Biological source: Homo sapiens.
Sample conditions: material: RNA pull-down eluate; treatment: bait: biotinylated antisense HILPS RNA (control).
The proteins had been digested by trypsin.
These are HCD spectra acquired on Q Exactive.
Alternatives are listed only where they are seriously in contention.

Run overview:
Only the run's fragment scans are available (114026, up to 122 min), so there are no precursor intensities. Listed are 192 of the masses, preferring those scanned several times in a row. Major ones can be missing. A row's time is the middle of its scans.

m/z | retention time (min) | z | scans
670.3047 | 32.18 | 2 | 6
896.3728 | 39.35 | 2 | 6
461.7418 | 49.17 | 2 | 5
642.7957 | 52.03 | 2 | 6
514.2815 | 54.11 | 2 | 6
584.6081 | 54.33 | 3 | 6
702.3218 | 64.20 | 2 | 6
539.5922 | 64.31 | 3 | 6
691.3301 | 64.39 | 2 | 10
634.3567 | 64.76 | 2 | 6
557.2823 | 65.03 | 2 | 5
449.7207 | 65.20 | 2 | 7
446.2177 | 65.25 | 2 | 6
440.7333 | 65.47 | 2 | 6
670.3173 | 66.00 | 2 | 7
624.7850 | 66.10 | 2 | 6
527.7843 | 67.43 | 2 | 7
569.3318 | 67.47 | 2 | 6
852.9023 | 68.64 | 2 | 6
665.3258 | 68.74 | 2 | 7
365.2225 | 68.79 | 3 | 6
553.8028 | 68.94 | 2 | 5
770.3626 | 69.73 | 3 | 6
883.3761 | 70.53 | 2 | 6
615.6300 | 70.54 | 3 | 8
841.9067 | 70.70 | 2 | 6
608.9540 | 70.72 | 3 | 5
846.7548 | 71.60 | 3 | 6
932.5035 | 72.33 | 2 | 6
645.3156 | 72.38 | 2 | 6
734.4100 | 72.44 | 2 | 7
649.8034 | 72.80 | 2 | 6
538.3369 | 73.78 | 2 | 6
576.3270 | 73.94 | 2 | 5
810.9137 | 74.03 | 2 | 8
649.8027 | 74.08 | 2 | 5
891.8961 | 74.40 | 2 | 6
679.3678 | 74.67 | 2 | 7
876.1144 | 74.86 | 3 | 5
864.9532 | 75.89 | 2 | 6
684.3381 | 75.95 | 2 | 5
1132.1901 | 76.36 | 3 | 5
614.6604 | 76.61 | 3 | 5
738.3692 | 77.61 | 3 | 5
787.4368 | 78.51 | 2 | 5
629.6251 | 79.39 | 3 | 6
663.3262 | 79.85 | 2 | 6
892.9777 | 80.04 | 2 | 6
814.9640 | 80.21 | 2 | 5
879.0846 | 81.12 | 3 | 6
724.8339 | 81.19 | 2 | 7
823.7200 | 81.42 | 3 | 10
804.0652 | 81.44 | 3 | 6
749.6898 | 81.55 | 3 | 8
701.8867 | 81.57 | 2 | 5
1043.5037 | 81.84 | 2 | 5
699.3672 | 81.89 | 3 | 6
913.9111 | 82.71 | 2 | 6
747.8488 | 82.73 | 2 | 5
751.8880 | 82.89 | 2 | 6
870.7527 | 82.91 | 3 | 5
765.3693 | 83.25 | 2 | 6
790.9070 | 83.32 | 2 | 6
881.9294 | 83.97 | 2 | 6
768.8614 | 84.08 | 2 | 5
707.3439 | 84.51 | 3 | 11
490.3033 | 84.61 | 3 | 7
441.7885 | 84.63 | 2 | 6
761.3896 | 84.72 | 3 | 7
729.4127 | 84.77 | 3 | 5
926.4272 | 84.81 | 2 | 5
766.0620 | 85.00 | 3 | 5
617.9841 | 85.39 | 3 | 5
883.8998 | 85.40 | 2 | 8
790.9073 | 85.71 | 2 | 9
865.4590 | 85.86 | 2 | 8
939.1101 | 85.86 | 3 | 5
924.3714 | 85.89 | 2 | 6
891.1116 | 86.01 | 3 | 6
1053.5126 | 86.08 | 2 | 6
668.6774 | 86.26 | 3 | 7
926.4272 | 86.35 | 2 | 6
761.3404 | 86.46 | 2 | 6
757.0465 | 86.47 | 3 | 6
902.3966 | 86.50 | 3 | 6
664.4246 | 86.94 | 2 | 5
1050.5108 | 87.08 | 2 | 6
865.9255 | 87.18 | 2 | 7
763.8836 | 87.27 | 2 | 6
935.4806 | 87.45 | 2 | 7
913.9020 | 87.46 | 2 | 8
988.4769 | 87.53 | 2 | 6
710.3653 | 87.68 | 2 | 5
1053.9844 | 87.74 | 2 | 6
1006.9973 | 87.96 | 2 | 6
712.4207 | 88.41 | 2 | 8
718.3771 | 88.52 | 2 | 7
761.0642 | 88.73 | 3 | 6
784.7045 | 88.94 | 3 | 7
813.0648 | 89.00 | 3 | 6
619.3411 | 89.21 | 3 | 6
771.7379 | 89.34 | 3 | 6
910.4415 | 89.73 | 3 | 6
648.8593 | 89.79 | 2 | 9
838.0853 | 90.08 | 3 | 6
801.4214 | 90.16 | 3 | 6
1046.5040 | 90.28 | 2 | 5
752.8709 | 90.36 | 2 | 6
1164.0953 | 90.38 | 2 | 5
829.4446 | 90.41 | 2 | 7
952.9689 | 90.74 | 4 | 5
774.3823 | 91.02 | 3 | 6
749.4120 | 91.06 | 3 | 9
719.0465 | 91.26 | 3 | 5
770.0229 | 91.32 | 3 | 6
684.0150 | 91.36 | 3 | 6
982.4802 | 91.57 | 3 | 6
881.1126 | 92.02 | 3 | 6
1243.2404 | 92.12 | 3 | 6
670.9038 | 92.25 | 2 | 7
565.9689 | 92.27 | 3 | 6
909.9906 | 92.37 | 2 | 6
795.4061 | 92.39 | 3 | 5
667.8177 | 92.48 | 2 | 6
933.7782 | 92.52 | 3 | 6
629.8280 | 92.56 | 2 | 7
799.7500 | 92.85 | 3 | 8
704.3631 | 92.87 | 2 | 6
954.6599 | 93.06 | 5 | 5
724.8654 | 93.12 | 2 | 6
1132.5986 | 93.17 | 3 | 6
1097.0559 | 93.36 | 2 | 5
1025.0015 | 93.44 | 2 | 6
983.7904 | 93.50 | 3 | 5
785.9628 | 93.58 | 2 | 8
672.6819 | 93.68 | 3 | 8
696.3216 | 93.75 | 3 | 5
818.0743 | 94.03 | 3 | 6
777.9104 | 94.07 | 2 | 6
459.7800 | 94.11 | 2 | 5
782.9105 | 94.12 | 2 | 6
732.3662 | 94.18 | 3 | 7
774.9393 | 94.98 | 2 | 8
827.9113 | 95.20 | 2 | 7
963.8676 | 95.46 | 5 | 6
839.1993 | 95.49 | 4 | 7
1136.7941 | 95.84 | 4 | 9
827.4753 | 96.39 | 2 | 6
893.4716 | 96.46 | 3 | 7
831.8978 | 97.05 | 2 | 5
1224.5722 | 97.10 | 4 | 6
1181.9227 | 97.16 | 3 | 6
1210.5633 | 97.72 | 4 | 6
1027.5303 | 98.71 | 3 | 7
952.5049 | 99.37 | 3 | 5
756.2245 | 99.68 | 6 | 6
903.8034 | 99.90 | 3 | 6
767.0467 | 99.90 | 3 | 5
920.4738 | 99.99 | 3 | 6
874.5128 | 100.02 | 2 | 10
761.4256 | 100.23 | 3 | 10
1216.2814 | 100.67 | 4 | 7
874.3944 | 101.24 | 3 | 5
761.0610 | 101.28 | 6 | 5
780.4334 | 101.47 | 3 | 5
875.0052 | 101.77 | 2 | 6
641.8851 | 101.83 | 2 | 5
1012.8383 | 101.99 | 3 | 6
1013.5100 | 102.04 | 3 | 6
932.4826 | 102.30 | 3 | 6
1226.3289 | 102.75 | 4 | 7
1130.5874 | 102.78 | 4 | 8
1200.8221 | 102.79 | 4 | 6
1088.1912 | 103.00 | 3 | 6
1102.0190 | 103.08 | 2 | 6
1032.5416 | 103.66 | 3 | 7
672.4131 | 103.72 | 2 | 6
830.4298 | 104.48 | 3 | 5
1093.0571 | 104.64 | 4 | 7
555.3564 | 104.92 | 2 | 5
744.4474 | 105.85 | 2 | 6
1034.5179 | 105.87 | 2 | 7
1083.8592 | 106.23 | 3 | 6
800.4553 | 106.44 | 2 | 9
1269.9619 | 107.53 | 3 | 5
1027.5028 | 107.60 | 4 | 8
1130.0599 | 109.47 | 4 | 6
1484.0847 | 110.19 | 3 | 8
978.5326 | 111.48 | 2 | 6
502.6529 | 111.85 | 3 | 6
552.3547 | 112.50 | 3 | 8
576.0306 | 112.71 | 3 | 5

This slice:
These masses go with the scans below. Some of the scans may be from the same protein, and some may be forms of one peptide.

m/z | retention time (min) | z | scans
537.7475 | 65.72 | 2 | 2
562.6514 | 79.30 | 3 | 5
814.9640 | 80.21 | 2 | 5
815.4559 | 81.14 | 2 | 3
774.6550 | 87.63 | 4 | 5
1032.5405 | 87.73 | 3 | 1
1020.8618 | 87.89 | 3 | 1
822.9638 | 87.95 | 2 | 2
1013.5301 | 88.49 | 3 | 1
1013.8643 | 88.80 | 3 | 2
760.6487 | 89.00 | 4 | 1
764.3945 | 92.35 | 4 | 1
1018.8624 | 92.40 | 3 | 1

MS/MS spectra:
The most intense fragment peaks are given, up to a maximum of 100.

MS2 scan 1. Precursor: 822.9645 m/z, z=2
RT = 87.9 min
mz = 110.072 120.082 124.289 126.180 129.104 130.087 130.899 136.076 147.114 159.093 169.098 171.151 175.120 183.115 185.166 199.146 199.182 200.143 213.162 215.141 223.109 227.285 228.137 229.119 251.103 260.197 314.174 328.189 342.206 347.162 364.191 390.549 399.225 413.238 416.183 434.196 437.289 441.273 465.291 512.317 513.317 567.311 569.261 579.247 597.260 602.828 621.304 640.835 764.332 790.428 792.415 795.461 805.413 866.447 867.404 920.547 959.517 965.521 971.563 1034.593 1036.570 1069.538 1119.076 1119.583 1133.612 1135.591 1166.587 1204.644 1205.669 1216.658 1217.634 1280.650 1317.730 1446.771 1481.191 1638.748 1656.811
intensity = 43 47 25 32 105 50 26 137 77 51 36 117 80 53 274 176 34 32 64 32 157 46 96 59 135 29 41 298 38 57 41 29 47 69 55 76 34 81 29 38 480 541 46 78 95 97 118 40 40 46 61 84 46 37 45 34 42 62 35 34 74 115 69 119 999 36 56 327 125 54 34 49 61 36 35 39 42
Best candidate: VVEIAPAAH(ox)LDPQLR (70%)
Peak assignments: immonium H = 110.072, int. AP = 169.098, a2 = 171.151, y1 = 175.120, b2 = 199.146, int. VE = 229.119, int. EIA = 314.174, b3 = 328.189, int. VEI = 342.206, b4 = 441.273, b5 = 512.317, y4 = 513.317, y10^2 = 567.311, y11^2 = 602.828, int. PAAH(ox)LD = 621.304, y8 = 965.521, y9 = 1036.570, y10 = 1133.612, y11 = 1204.644, y12 = 1317.730, y13 = 1446.771

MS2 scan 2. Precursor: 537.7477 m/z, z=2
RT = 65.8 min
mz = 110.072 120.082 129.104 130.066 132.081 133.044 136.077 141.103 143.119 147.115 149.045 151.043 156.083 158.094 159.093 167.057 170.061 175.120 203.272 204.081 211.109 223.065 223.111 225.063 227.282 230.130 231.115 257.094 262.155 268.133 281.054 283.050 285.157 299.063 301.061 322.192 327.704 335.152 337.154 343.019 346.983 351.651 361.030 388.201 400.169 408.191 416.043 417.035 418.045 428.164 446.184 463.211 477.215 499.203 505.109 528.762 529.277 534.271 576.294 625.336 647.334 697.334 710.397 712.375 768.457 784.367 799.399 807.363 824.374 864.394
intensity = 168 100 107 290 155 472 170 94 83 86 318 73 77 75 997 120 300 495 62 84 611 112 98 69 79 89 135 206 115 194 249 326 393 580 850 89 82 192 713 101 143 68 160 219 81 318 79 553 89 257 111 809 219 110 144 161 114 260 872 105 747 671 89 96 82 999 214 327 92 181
Best candidate: IN(-nh3)GC(cam)AIQC(cam)R (75%)
Peak assignments: immonium C(cam) = 133.044, y1-17 = 158.094, y1 = 175.120, b2 = 211.109, b3 = 268.133, y2 = 335.152, a4 = 400.169, b4 = 428.164, y3-17 = 446.184, y3 = 463.211, b5 = 499.203, y4 = 576.294, y5 = 647.334, y6 = 807.363, y7 = 864.394

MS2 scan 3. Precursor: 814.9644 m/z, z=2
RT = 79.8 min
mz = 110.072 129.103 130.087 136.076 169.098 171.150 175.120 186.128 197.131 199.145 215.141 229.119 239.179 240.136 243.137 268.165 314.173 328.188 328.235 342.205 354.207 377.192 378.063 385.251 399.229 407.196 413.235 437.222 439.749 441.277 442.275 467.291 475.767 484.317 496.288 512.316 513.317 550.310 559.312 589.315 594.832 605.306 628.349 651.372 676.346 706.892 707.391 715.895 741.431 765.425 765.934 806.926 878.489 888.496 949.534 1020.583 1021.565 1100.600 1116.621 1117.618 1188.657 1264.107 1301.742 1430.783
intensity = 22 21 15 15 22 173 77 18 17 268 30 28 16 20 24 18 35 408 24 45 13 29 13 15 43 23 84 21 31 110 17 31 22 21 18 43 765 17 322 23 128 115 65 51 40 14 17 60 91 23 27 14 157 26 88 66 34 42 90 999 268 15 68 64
Best candidate: VVEIAPAAHLDPQLR (99%)
Peak assignments: immonium H = 110.072, int. AP = 169.098, a2 = 171.150, y1 = 175.120, b2 = 199.145, int. EI-28 = 215.141, int. VE = 229.119, int. APA = 240.136, int. EI = 243.137, int. EIA = 314.173, b3 = 328.188, int. VEI = 342.205, y7^2 = 439.749, b4 = 441.277, a5 = 484.317, y4-17 = 496.288, b5 = 512.316, y4 = 513.317, y10-18^2 = 550.310, y10^2 = 559.312, y11^2 = 594.832, int. PAAHLD = 605.306, y5 = 628.349, y12^2 = 651.372, y13-18^2 = 706.892, y13-18^2 isotope = 707.391, y13^2 = 715.895, y6 = 741.431, y14^2 = 765.425, y7 = 878.489, b9 = 888.496, y8 = 949.534, y10-17 = 1100.600, b11 = 1116.621, y10 = 1117.618, y11 = 1188.657, y12 = 1301.742, y13 = 1430.783

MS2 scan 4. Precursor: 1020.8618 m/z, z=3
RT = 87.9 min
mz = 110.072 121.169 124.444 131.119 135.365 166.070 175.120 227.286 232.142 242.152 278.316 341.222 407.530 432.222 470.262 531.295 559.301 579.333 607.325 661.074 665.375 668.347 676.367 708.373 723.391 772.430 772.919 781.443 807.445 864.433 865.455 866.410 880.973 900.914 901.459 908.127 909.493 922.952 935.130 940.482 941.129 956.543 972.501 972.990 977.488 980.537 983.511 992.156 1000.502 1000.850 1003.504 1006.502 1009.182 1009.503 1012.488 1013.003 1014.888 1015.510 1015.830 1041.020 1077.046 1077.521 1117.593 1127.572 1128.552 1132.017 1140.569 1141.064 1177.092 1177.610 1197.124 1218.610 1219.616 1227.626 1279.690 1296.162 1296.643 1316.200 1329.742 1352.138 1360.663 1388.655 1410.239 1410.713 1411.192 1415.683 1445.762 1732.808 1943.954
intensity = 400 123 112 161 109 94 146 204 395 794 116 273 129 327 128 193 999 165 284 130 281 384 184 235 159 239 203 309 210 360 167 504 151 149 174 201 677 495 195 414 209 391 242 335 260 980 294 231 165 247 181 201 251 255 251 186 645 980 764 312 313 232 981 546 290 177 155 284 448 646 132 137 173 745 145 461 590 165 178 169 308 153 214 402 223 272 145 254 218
Best candidate: LQVEHTVTEEITDVDLVHAQIHVAEGR with a sodium ion in place of a proton (+21.982 Da) (unlocalised) (90%)
Peak assignments: immonium H = 110.072, y1 = 175.120, y2 = 232.142, b2 = 242.152, b3 = 341.222, y4 = 432.222, b4 = 470.262, y5 = 531.295, y10^2 = 559.301, a5 = 579.333, b5 = 607.325, y12^2 = 665.375, y6 = 668.347, b6 = 708.373, y14^2 = 772.430, y7 = 781.443, b7 = 807.445, b15^2 = 866.410, y8 = 909.493, b16^2 = 922.952, y25^3 = 940.482, b17^2 = 972.501, y9 = 980.537, b18^2 = 1041.020, y19^2 = 1077.046, y10 = 1117.593, y20^2 = 1127.572, b20^2 = 1140.569, b20^2 isotope = 1141.064, y21^2 = 1177.092, b21^2 = 1197.124, y22-18^2 = 1218.610, y22^2 = 1227.626, y23^2 = 1296.162, y12 = 1329.742, y24-17^2 = 1352.138, y24^2 = 1360.663, y25^2 = 1410.239, b17 = 1943.954

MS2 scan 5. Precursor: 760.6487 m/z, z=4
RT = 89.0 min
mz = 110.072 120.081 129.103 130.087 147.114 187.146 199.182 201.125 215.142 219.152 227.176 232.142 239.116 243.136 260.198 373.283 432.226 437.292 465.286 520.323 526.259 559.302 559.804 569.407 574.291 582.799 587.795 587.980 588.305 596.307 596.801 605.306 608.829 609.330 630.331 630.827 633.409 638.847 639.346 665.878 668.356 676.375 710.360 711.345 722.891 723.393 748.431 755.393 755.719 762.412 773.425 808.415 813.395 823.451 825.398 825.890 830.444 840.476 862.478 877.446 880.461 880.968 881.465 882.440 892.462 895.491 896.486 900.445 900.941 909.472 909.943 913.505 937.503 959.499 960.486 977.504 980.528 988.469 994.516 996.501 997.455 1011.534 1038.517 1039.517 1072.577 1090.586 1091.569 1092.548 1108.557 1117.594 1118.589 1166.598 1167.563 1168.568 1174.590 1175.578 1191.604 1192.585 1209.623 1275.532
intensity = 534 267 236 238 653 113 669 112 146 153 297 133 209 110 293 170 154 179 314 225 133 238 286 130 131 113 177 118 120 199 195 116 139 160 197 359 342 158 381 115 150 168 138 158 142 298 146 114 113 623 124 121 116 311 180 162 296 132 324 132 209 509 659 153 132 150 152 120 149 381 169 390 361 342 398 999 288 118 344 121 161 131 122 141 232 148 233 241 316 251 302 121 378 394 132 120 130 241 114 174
Compared with scan 4, the neutral mass is about 21.00 Da lighter. Shared peaks include that scan's y2, y4, y6, y9, y10 and y10^2.
Best candidate: LQ(deam)VEHTVTEEITDVDLVHAQIHVAEGR (98%)
Peak assignments: immonium H = 110.072, a2 = 215.142, y2 = 232.142, b2 = 243.136, y4 = 432.226, y10^2 = 559.302, y10^2 isotope = 559.804, y11^2 = 608.829, y11^2 isotope = 609.330, y6 = 668.356, y13^2 = 722.891, b7 = 808.415, y16^2 = 880.461, y8-17 = 892.462, b8 = 909.472, y9 = 980.528, b9 = 1038.517, b9 isotope = 1039.517, y10 = 1117.594, y10 isotope = 1118.589, b10 = 1167.563, b10 isotope = 1168.568

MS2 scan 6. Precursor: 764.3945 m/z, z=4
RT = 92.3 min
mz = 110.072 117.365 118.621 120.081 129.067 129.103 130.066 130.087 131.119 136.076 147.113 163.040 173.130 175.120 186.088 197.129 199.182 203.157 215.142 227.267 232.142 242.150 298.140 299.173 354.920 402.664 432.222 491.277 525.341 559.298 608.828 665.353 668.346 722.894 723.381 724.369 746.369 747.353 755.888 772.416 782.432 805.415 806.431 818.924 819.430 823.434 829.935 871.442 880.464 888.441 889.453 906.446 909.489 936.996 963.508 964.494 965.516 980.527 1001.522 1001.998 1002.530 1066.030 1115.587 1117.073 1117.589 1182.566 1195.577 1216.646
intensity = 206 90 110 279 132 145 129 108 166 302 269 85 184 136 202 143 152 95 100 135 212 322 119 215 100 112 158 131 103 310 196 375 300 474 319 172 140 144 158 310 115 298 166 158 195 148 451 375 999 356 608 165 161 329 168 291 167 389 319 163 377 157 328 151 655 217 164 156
Compared with scan 4, this peptide measures about 6.01 Da lighter. Recurring here: scan 4's y2, y4, y6, y8, y9, y10, y10^2 and y14^2.
Best candidate: LQVEH(ox)TVTEEITDVDLVHAQIHVAEGR (70%)
Peak assignments: immonium H = 110.072, y1 = 175.120, y2 = 232.142, b2 = 242.150, y4 = 432.222, y10^2 = 559.298, y11^2 = 608.828, y6 = 668.346, y13^2 = 722.894, b6 = 724.369, b13-18^2 = 747.353, y14^2 = 772.416, b7-18 = 805.415, b7 = 823.434, y15^2 = 829.935, y16-18^2 = 871.442, y16^2 = 880.464, y8 = 909.489, y17^2 = 936.996, y9-17 = 963.508, y9 = 980.527, y18^2 = 1001.522, y19^2 = 1066.030, y10 = 1117.589, b10 = 1182.566, y11 = 1216.646

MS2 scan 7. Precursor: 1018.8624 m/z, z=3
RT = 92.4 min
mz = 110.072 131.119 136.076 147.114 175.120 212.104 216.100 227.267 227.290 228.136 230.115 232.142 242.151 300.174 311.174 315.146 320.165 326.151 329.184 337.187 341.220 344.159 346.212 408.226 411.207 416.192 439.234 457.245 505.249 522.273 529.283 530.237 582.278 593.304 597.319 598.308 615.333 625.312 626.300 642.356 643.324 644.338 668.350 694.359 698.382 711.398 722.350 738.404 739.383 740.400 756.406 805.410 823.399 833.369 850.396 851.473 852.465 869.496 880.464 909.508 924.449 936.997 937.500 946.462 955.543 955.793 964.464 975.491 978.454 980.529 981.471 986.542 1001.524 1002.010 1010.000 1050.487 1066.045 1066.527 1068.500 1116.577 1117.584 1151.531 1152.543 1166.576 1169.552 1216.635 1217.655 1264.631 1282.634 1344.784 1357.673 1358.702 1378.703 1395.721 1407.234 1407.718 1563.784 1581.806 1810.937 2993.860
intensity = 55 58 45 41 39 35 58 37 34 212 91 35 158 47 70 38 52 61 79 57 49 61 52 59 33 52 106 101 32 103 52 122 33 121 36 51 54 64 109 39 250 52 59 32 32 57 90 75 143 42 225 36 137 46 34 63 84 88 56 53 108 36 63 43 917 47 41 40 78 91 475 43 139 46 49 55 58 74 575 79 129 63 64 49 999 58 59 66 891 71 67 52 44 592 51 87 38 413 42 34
Best candidate: LQVEH(ox)TVTEEITDVDLVHAQIHVAEGR (40%)
Peak assignments: immonium H = 110.072, y1 = 175.120, y2 = 232.142, b2 = 242.151, b3 = 341.220, y3-17 = 344.159, y6 = 668.350, b7-18 = 805.410, y16^2 = 880.464, y17^2 = 936.997, y17^2 isotope = 937.500, y9 = 980.529, y18^2 = 1001.524, y19^2 = 1066.045, y20^2 = 1116.577, y10 = 1117.584, y11 = 1216.635, y24^2 = 1357.673, b12-18 = 1378.703, y25^2 = 1407.234

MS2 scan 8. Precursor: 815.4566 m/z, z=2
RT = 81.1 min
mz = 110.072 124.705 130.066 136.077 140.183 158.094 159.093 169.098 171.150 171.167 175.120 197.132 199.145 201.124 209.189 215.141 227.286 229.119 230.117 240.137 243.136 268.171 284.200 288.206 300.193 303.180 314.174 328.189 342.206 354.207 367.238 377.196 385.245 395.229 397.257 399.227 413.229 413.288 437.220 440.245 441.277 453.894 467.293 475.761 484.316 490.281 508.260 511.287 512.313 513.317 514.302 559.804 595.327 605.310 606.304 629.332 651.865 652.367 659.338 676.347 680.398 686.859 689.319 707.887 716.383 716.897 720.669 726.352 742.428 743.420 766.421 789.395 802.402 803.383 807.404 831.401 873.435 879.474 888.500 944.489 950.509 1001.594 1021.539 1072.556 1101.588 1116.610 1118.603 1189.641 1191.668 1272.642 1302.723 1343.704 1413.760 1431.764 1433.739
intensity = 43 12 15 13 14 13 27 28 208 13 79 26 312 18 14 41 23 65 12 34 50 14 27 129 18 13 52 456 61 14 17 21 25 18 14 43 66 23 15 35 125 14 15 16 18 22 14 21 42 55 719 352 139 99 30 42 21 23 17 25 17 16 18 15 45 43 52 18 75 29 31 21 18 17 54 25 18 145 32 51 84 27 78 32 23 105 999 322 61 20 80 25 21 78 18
Relative to scan 3, this peptide measures about 0.98 Da heavier. The peaks in common include scan 3's b2, b3, b4, b5, b9, b11 and y1. Shifted by that mass, divided by the ion's charge: that scan's y4 to 514.302, y5 to 629.332, y7 to 879.474, y7^2 to 440.245, y8 to 950.509.
Best candidate: VVEIAPAAHLDPQ(deam)LR (98%)
Peak assignments: immonium H = 110.072, y1-17 = 158.094, int. AP = 169.098, a2 = 171.150, y1 = 175.120, b2 = 199.145, int. VE-28 = 201.124, int. EI-28 = 215.141, int. VE = 229.119, int. APA = 240.137, int. EI = 243.136, y2 = 288.206, a3 = 300.193, int. EIA = 314.174, b3 = 328.189, int. VEI = 342.206, int. PAAH = 377.196, int. AHLD = 437.220, y7^2 = 440.245, b4 = 441.277, y8^2 = 475.761, a5 = 484.316, int. PAAHL = 490.281, y9^2 = 511.287, b5 = 512.313, y4 = 514.302, y10^2 = 559.804, y11^2 = 595.327, int. PAAHLD = 605.310, y5 = 629.332, y12^2 = 651.865, y12^2 isotope = 652.367, b7 = 680.398, y13-17^2 = 707.887, y13^2 = 716.383, y7 = 879.474, b9 = 888.500, y8 = 950.509, b10 = 1001.594, y9 = 1021.539, y10-17 = 1101.588, b11 = 1116.610, y10 = 1118.603, y11 = 1189.641, y12 = 1302.723, y13-18 = 1413.760, y13 = 1431.764

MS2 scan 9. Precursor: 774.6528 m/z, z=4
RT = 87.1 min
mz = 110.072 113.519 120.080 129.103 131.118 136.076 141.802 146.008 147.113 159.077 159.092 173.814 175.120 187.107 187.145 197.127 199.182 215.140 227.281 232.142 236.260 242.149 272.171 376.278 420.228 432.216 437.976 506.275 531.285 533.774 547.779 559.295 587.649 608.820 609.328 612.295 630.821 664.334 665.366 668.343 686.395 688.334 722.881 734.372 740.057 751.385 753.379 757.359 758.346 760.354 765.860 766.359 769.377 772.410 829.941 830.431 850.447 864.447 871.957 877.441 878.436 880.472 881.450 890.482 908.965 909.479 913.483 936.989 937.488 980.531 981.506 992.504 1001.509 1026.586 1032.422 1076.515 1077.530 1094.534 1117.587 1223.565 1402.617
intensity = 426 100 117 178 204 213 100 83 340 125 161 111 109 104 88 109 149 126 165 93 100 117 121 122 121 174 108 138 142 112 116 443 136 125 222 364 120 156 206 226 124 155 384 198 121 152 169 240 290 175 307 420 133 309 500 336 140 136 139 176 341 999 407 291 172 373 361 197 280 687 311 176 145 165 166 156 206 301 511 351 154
Best candidate: LQVEH(cam)TVTEEITDVDLVHAQIHVAEGR (40%) / LQVE(cam)HTVTEEITDVDLVHAQIHVAEGR (30%)
The doubt is over which residue is modified.
Peak assignments under the best match: immonium H = 110.072, y1 = 175.120, y2 = 232.142, b2 = 242.149, y4 = 432.216, y5 = 531.285, b9^2 = 547.779, y10^2 = 559.295, y11^2 = 608.820, b10^2 = 612.295, b5 = 664.334, y12^2 = 665.366, y6 = 668.343, y13^2 = 722.881, y14^2 = 772.410, y15^2 = 829.941, b7 = 864.447, y16-17^2 = 871.957, y16^2 = 880.472, y8 = 909.479, y17^2 = 936.989, y17^2 isotope = 937.488, y9 = 980.531, b17-17^2 = 981.506, y18-18^2 = 992.504, y18^2 = 1001.509, b9-18 = 1076.515, b9-17 = 1077.530, b9 = 1094.534, y10 = 1117.587, b10 = 1223.565

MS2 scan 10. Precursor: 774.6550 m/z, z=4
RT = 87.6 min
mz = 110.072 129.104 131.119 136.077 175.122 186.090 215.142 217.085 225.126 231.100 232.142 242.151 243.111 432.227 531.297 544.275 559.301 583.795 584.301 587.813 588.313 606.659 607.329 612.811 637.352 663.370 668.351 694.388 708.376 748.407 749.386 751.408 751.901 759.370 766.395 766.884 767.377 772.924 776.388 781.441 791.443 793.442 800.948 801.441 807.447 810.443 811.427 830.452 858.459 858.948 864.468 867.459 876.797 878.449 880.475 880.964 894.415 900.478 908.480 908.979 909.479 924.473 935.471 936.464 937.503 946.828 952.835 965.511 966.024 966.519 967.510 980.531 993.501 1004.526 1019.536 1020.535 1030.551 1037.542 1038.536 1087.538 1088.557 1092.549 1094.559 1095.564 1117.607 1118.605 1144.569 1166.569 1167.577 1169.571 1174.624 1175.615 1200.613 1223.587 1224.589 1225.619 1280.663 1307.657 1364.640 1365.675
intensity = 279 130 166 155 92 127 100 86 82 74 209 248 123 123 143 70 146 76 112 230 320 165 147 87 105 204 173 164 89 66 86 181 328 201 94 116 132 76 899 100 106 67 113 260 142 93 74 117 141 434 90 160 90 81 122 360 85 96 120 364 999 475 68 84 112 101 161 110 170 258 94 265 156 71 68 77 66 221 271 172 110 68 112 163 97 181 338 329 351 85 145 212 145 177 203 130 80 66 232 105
Compared with scan 4, this peptide measures about 35.03 Da heavier. The peaks in common include that scan's b7, y1, y2, y4, y5, y6, y7 and y9. Moved by the same mass, divided by the ion's charge: scan 4's y19^2 to 1094.559.
Best candidate: LQVEHTVTEEITDVDLVH(cam)AQIHVAEGR (70%)
Peak assignments: immonium H = 110.072, y1 = 175.122, b2-17 = 225.126, y2 = 232.142, b2 = 242.151, y4 = 432.227, y5 = 531.297, b10^2 = 583.795, y10^2 = 587.813, y10^2 isotope = 588.313, b5 = 607.329, y11^2 = 637.352, y6 = 668.351, b6 = 708.376, y13^2 = 751.408, y7 = 781.441, y14^2 = 800.948, b7 = 807.447, y22^3 = 830.452, y15^2 = 858.459, y16-17^2 = 900.478, b8 = 908.480, y16^2 = 908.979, y17^2 = 965.511, y9 = 980.531, b9-18 = 1019.536, b9-18 isotope = 1020.535, b9 = 1037.542, b9 isotope = 1038.536, y19^2 = 1094.559, b10 = 1166.569, b10 isotope = 1167.577, y10 = 1174.624

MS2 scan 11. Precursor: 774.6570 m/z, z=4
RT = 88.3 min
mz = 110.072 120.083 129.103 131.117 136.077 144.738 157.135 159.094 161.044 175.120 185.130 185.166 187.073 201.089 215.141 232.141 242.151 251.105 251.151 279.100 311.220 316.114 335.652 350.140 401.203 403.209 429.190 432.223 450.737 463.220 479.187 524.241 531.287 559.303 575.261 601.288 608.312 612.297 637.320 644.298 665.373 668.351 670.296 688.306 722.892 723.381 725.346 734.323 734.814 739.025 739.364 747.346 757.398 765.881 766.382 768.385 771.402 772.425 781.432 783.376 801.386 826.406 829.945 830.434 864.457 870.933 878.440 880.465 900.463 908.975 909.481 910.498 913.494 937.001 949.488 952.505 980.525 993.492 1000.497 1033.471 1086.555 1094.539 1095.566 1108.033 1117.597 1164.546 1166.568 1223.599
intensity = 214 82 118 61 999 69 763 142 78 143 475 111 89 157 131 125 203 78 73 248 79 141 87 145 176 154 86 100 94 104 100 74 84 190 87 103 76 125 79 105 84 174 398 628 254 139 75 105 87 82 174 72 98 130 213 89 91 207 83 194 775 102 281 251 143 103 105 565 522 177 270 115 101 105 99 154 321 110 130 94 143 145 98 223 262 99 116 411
Best candidate: LQVEH(cam)TVTEEITDVDLVHAQIHVAEGR (40%) / LQVE(cam)HTVTEEITDVDLVHAQIHVAEGR (25%)
The doubt is over which residue is modified.
Peak assignments under the best match: immonium H = 110.072, y1 = 175.120, y2 = 232.141, b2 = 242.151, y4 = 432.223, y5 = 531.287, y10^2 = 559.303, b10^2 = 612.297, y12^2 = 665.373, y6 = 668.351, y13^2 = 722.892, y14^2 = 772.425, y7 = 781.432, b14^2 = 826.406, y15^2 = 829.945, b7 = 864.457, y16^2 = 880.465, y8 = 909.481, y17^2 = 937.001, y9 = 980.525, b9 = 1094.539, y20-17^2 = 1108.033, y10 = 1117.597, b10 = 1223.599

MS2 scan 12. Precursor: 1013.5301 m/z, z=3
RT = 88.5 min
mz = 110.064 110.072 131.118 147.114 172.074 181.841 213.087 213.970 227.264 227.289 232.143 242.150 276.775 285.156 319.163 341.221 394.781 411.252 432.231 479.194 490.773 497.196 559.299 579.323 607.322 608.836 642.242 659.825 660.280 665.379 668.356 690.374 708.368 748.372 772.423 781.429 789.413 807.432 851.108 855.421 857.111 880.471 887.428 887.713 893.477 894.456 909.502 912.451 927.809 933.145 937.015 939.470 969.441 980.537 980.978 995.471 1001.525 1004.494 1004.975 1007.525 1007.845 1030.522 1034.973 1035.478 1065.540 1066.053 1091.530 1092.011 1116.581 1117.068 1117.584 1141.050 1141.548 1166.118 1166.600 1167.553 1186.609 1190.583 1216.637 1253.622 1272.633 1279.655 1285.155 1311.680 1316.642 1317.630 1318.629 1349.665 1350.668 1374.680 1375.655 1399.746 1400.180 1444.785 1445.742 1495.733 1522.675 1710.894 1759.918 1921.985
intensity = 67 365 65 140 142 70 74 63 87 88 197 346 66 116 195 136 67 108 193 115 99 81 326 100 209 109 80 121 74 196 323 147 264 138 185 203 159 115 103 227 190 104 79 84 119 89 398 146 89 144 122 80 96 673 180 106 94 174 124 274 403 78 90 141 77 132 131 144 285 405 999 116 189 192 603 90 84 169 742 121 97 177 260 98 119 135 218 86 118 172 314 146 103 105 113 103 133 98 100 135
Against scan 5, this peptide measures about 1.00 Da lighter. Recurring here: scan 5's y2, y4, y6, y9, y10, y10^2, y11^2 and y16^2. Shifted by that mass: scan 5's b7 to 807.432.
Best candidate: LQVEHTVTEEITDVDLVHAQIHVAEGR (99%)
Peak assignments: immonium H = 110.072, y2 = 232.143, b2 = 242.150, b3 = 341.221, y4 = 432.231, y9^2 = 490.773, y10^2 = 559.299, b5 = 607.322, y11^2 = 608.836, y12^2 = 665.379, y6 = 668.356, b6-18 = 690.374, b6 = 708.368, b13^2 = 748.372, y14^2 = 772.423, y7 = 781.429, b7-18 = 789.413, b7 = 807.432, b15^2 = 855.421, y16^2 = 880.471, y8 = 909.502, y25^3 = 933.145, y17^2 = 937.015, y9 = 980.537, y18^2 = 1001.525, precursor-18^3 = 1007.525, precursor-17^3 = 1007.845, b19^2 = 1065.540, y19^2 = 1066.053, y20^2 = 1116.581, y10 = 1117.584, y21^2 = 1166.118, y11 = 1216.637, b11 = 1279.655, y23^2 = 1285.155, y24^2 = 1349.665, y13 = 1444.785, b13 = 1495.733, y16 = 1759.918, b17 = 1921.985

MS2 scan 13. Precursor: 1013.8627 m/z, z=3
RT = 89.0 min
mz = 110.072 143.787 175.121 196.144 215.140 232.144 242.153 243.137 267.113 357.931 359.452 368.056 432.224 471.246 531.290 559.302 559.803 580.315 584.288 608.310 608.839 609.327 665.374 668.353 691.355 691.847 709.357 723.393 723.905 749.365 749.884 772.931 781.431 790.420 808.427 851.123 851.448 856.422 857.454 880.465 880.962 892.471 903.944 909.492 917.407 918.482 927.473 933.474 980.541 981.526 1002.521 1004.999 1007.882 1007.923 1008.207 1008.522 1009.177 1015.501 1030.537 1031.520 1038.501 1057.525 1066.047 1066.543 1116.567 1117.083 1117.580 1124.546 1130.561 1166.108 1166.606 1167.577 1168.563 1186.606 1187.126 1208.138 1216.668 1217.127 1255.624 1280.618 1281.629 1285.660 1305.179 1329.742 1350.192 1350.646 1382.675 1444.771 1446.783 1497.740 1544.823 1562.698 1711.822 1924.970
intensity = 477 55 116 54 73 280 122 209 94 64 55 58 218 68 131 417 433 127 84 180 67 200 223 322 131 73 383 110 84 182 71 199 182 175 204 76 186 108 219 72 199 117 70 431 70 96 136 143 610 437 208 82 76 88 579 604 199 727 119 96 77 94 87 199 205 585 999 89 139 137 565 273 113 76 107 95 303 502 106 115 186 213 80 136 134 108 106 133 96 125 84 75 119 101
The same neutral mass as scan 5, at another charge and at about the same time. The peaks in common include scan 5's y2, y4, y6, y9, y10, y10^2, y11^2 and y16^2.
Best candidate: LQ(deam)VEHTVTEEITDVDLVHAQIHVAEGR (90%)
Peak assignments: immonium H = 110.072, y1 = 175.121, a2 = 215.140, y2 = 232.144, int. QI = 242.153, b2 = 243.137, int. EH = 267.113, y4 = 432.224, b4 = 471.246, y5 = 531.290, y10^2 = 559.302, y10^2 isotope = 559.803, a5 = 580.315, b10^2 = 584.288, b5 = 608.310, y11^2 = 608.839, y12^2 = 665.374, y6 = 668.353, b12^2 = 691.355, b6 = 709.357, y7 = 781.431, b7-18 = 790.420, b7 = 808.427, y16^2 = 880.465, y8-17 = 892.471, b16-17^2 = 903.944, y8 = 909.492, y9 = 980.541, b18^2 = 1030.537, b9 = 1038.501, b19-17^2 = 1057.525, b19^2 = 1066.047, b19^2 isotope = 1066.543, y20^2 = 1116.567, y10 = 1117.580, y21^2 = 1166.108, b10 = 1167.577, b21^2 = 1186.606, y22-17^2 = 1208.138, y11 = 1216.668, b11 = 1280.618, y12 = 1329.742, y13 = 1444.771

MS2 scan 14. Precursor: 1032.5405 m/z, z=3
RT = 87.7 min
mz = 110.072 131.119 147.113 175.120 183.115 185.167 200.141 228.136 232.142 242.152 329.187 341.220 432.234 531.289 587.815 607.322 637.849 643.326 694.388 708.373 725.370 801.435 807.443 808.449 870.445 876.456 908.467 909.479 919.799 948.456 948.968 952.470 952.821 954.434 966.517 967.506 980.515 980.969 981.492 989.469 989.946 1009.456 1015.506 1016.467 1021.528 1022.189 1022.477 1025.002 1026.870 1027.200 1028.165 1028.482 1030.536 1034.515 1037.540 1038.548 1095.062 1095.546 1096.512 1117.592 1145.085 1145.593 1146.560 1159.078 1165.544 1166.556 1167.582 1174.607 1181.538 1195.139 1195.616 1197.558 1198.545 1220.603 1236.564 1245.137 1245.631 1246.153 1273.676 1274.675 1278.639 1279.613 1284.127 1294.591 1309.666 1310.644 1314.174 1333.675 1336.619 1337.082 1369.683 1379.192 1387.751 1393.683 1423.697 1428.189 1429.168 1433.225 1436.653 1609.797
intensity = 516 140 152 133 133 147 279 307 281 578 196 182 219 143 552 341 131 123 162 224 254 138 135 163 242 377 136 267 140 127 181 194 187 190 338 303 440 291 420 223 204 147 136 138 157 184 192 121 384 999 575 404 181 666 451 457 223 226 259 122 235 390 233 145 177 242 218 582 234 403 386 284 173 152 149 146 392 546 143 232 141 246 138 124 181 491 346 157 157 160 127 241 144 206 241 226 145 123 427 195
Against scan 12, this peptide measures about 57.03 Da heavier. Shared peaks include scan 12's b2, b3, b5, b6, b7 and y2. Shifted by that mass, divided by the ion's charge: that scan's y6 to 725.370, y8 to 966.517, y10 to 1174.607, y10^2 to 587.815, y11 to 1273.676.
Best candidate: LQVEHTVTEEITDVDLVHAQIH(cam)VAEGR (70%)
Peak assignments: immonium H = 110.072, y1 = 175.120, y2 = 232.142, b2 = 242.152, b3 = 341.220, y5 = 531.289, y10^2 = 587.815, b5 = 607.322, b6 = 708.373, y6 = 725.370, b7 = 807.443, b17-18^2 = 952.470, y8 = 966.517, b18-17^2 = 1021.528, precursor-17^3 = 1026.870, precursor-17^3 isotope = 1027.200, b9 = 1037.540, b9 isotope = 1038.548, y20^2 = 1145.085, y20^2 isotope = 1145.593, b10 = 1166.556, y10 = 1174.607, y22^2 = 1245.137, y22^2 isotope = 1245.631, y11 = 1273.676, y24-17^2 = 1369.683, b25-18^2 = 1423.697

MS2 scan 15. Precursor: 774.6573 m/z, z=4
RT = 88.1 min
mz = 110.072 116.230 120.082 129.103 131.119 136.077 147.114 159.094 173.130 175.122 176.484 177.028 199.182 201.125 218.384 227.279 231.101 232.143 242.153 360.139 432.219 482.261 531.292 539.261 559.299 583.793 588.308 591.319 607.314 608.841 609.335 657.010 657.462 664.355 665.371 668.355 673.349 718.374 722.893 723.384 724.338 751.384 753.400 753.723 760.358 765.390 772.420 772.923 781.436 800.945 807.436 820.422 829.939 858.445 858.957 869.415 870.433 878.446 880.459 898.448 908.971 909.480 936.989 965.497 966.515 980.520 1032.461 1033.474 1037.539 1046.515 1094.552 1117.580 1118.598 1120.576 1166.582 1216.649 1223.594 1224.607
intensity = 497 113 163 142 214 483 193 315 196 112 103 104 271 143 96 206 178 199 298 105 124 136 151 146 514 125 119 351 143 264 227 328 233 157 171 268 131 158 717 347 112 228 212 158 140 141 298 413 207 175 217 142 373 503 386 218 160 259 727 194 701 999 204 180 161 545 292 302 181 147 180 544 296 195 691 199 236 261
Best candidate: LQVEHTVTEEITD(cam)VDLVHAQIHVAEGR (20%) / LQVEH(cam)TVTEEITDVDLVHAQIHVAEGR (15%) / LQVEHTVTEE(cam)ITDVDLVHAQIHVAEGR (15%) / LQVE(cam)HTVTEEITDVDLVHAQIHVAEGR (10%)
The doubt is over which residue is modified.
Peak assignments under the best match: immonium H = 110.072, int. TV-28 = 173.130, int. TV = 201.125, y2 = 232.143, b2 = 242.153, int. TEE = 360.139, y4 = 432.219, y13^3 = 482.261, y5 = 531.292, y10^2 = 559.299, b10^2 = 583.793, b5 = 607.314, y11^2 = 608.841, y12^2 = 665.371, y6 = 668.355, y13^2 = 722.893, y14^2 = 772.420, y14^2 isotope = 772.923, y7 = 781.436, b7 = 807.436, y15^2 = 858.445, y16^2 = 908.971, y8 = 909.480, y17^2 = 965.497, y9 = 980.520, b9 = 1037.539, y19^2 = 1094.552, y10 = 1117.580, b10 = 1166.582, y11 = 1216.649

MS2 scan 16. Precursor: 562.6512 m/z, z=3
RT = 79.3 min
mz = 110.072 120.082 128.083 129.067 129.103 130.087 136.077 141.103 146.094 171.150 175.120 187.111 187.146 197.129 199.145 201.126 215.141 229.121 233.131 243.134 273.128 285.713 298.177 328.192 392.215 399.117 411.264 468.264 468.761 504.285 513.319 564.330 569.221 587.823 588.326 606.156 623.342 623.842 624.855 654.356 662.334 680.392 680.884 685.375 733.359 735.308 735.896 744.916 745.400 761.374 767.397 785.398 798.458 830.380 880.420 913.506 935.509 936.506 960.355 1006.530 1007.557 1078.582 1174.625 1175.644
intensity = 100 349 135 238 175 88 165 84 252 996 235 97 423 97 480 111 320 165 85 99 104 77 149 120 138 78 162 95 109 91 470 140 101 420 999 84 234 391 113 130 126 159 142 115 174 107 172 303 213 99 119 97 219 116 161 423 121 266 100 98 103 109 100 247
Relative to scan 3, this peptide measures about 57.02 Da heavier. The peaks in common include that scan's b2, b3, y1 and y4. Moved by the same mass, divided by the ion's charge: that scan's y5 to 685.375, y6 to 798.458, y7 to 935.509, y7^2 to 468.264, y8 to 1006.530.
Best candidate: VVEIAPAAHLD(cam)PQLR (90%)
Peak assignments: immonium H = 110.072, a2 = 171.150, y1 = 175.120, b2 = 199.145, b3 = 328.192, y7^2 = 468.264, y4 = 513.319, y10^2 = 587.823, y11^2 = 623.342, int. PAAHLD(cam) = 662.334, b7 = 680.392, y5 = 685.375, y13-17^2 = 735.896, y6 = 798.458, y7 = 935.509, y8 = 1006.530, y10 = 1174.625

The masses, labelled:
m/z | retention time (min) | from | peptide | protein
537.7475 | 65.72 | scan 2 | IN(-nh3)GC(cam)AIQC(cam)R (uncertain) | PC, if the peptide is right
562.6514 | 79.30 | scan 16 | VVEIAPAAHLD(cam)PQLR | PC
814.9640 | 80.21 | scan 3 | VVEIAPAAHLDPQLR | PC
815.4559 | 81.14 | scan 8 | VVEIAPAAHLDPQ(deam)LR | PC
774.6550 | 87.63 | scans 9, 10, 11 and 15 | LQVEHTVTEEITDVDLVH(cam)AQIHVAEGR (uncertain) | PC, if the peptide is right
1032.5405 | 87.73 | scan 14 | LQVEHTVTEEITDVDLVHAQIH(cam)VAEGR (uncertain) | PC, if the peptide is right
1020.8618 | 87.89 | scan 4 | LQVEHTVTEEITDVDLVHAQIHVAEGR plus a sodium ion in place of a proton (+21.982 Da), site not determined | PC
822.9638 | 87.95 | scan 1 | VVEIAPAAH(ox)LDPQLR (uncertain) | PC, if the peptide is right
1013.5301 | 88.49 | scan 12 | LQVEHTVTEEITDVDLVHAQIHVAEGR | PC
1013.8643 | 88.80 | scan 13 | LQ(deam)VEHTVTEEITDVDLVHAQIHVAEGR | PC
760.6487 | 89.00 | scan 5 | LQ(deam)VEHTVTEEITDVDLVHAQIHVAEGR | PC
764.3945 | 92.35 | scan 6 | LQVEH(ox)TVTEEITDVDLVHAQIHVAEGR (uncertain) | PC, if the peptide is right
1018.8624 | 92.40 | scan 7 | LQVEH(ox)TVTEEITDVDLVHAQIHVAEGR (only a guess) | PC, if the peptide is right

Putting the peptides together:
- Scans 3, 4, 5, 8, 12, 13 and 16: 2 peptides of Pyruvate carboxylase, mitochondrial (PC, P11498). These scans cover residues 274-288 and 329-355 of its 1178 residues. Scans 1, 2, 6, 7, 9, 10, 11, 14 and 15 may belong here too.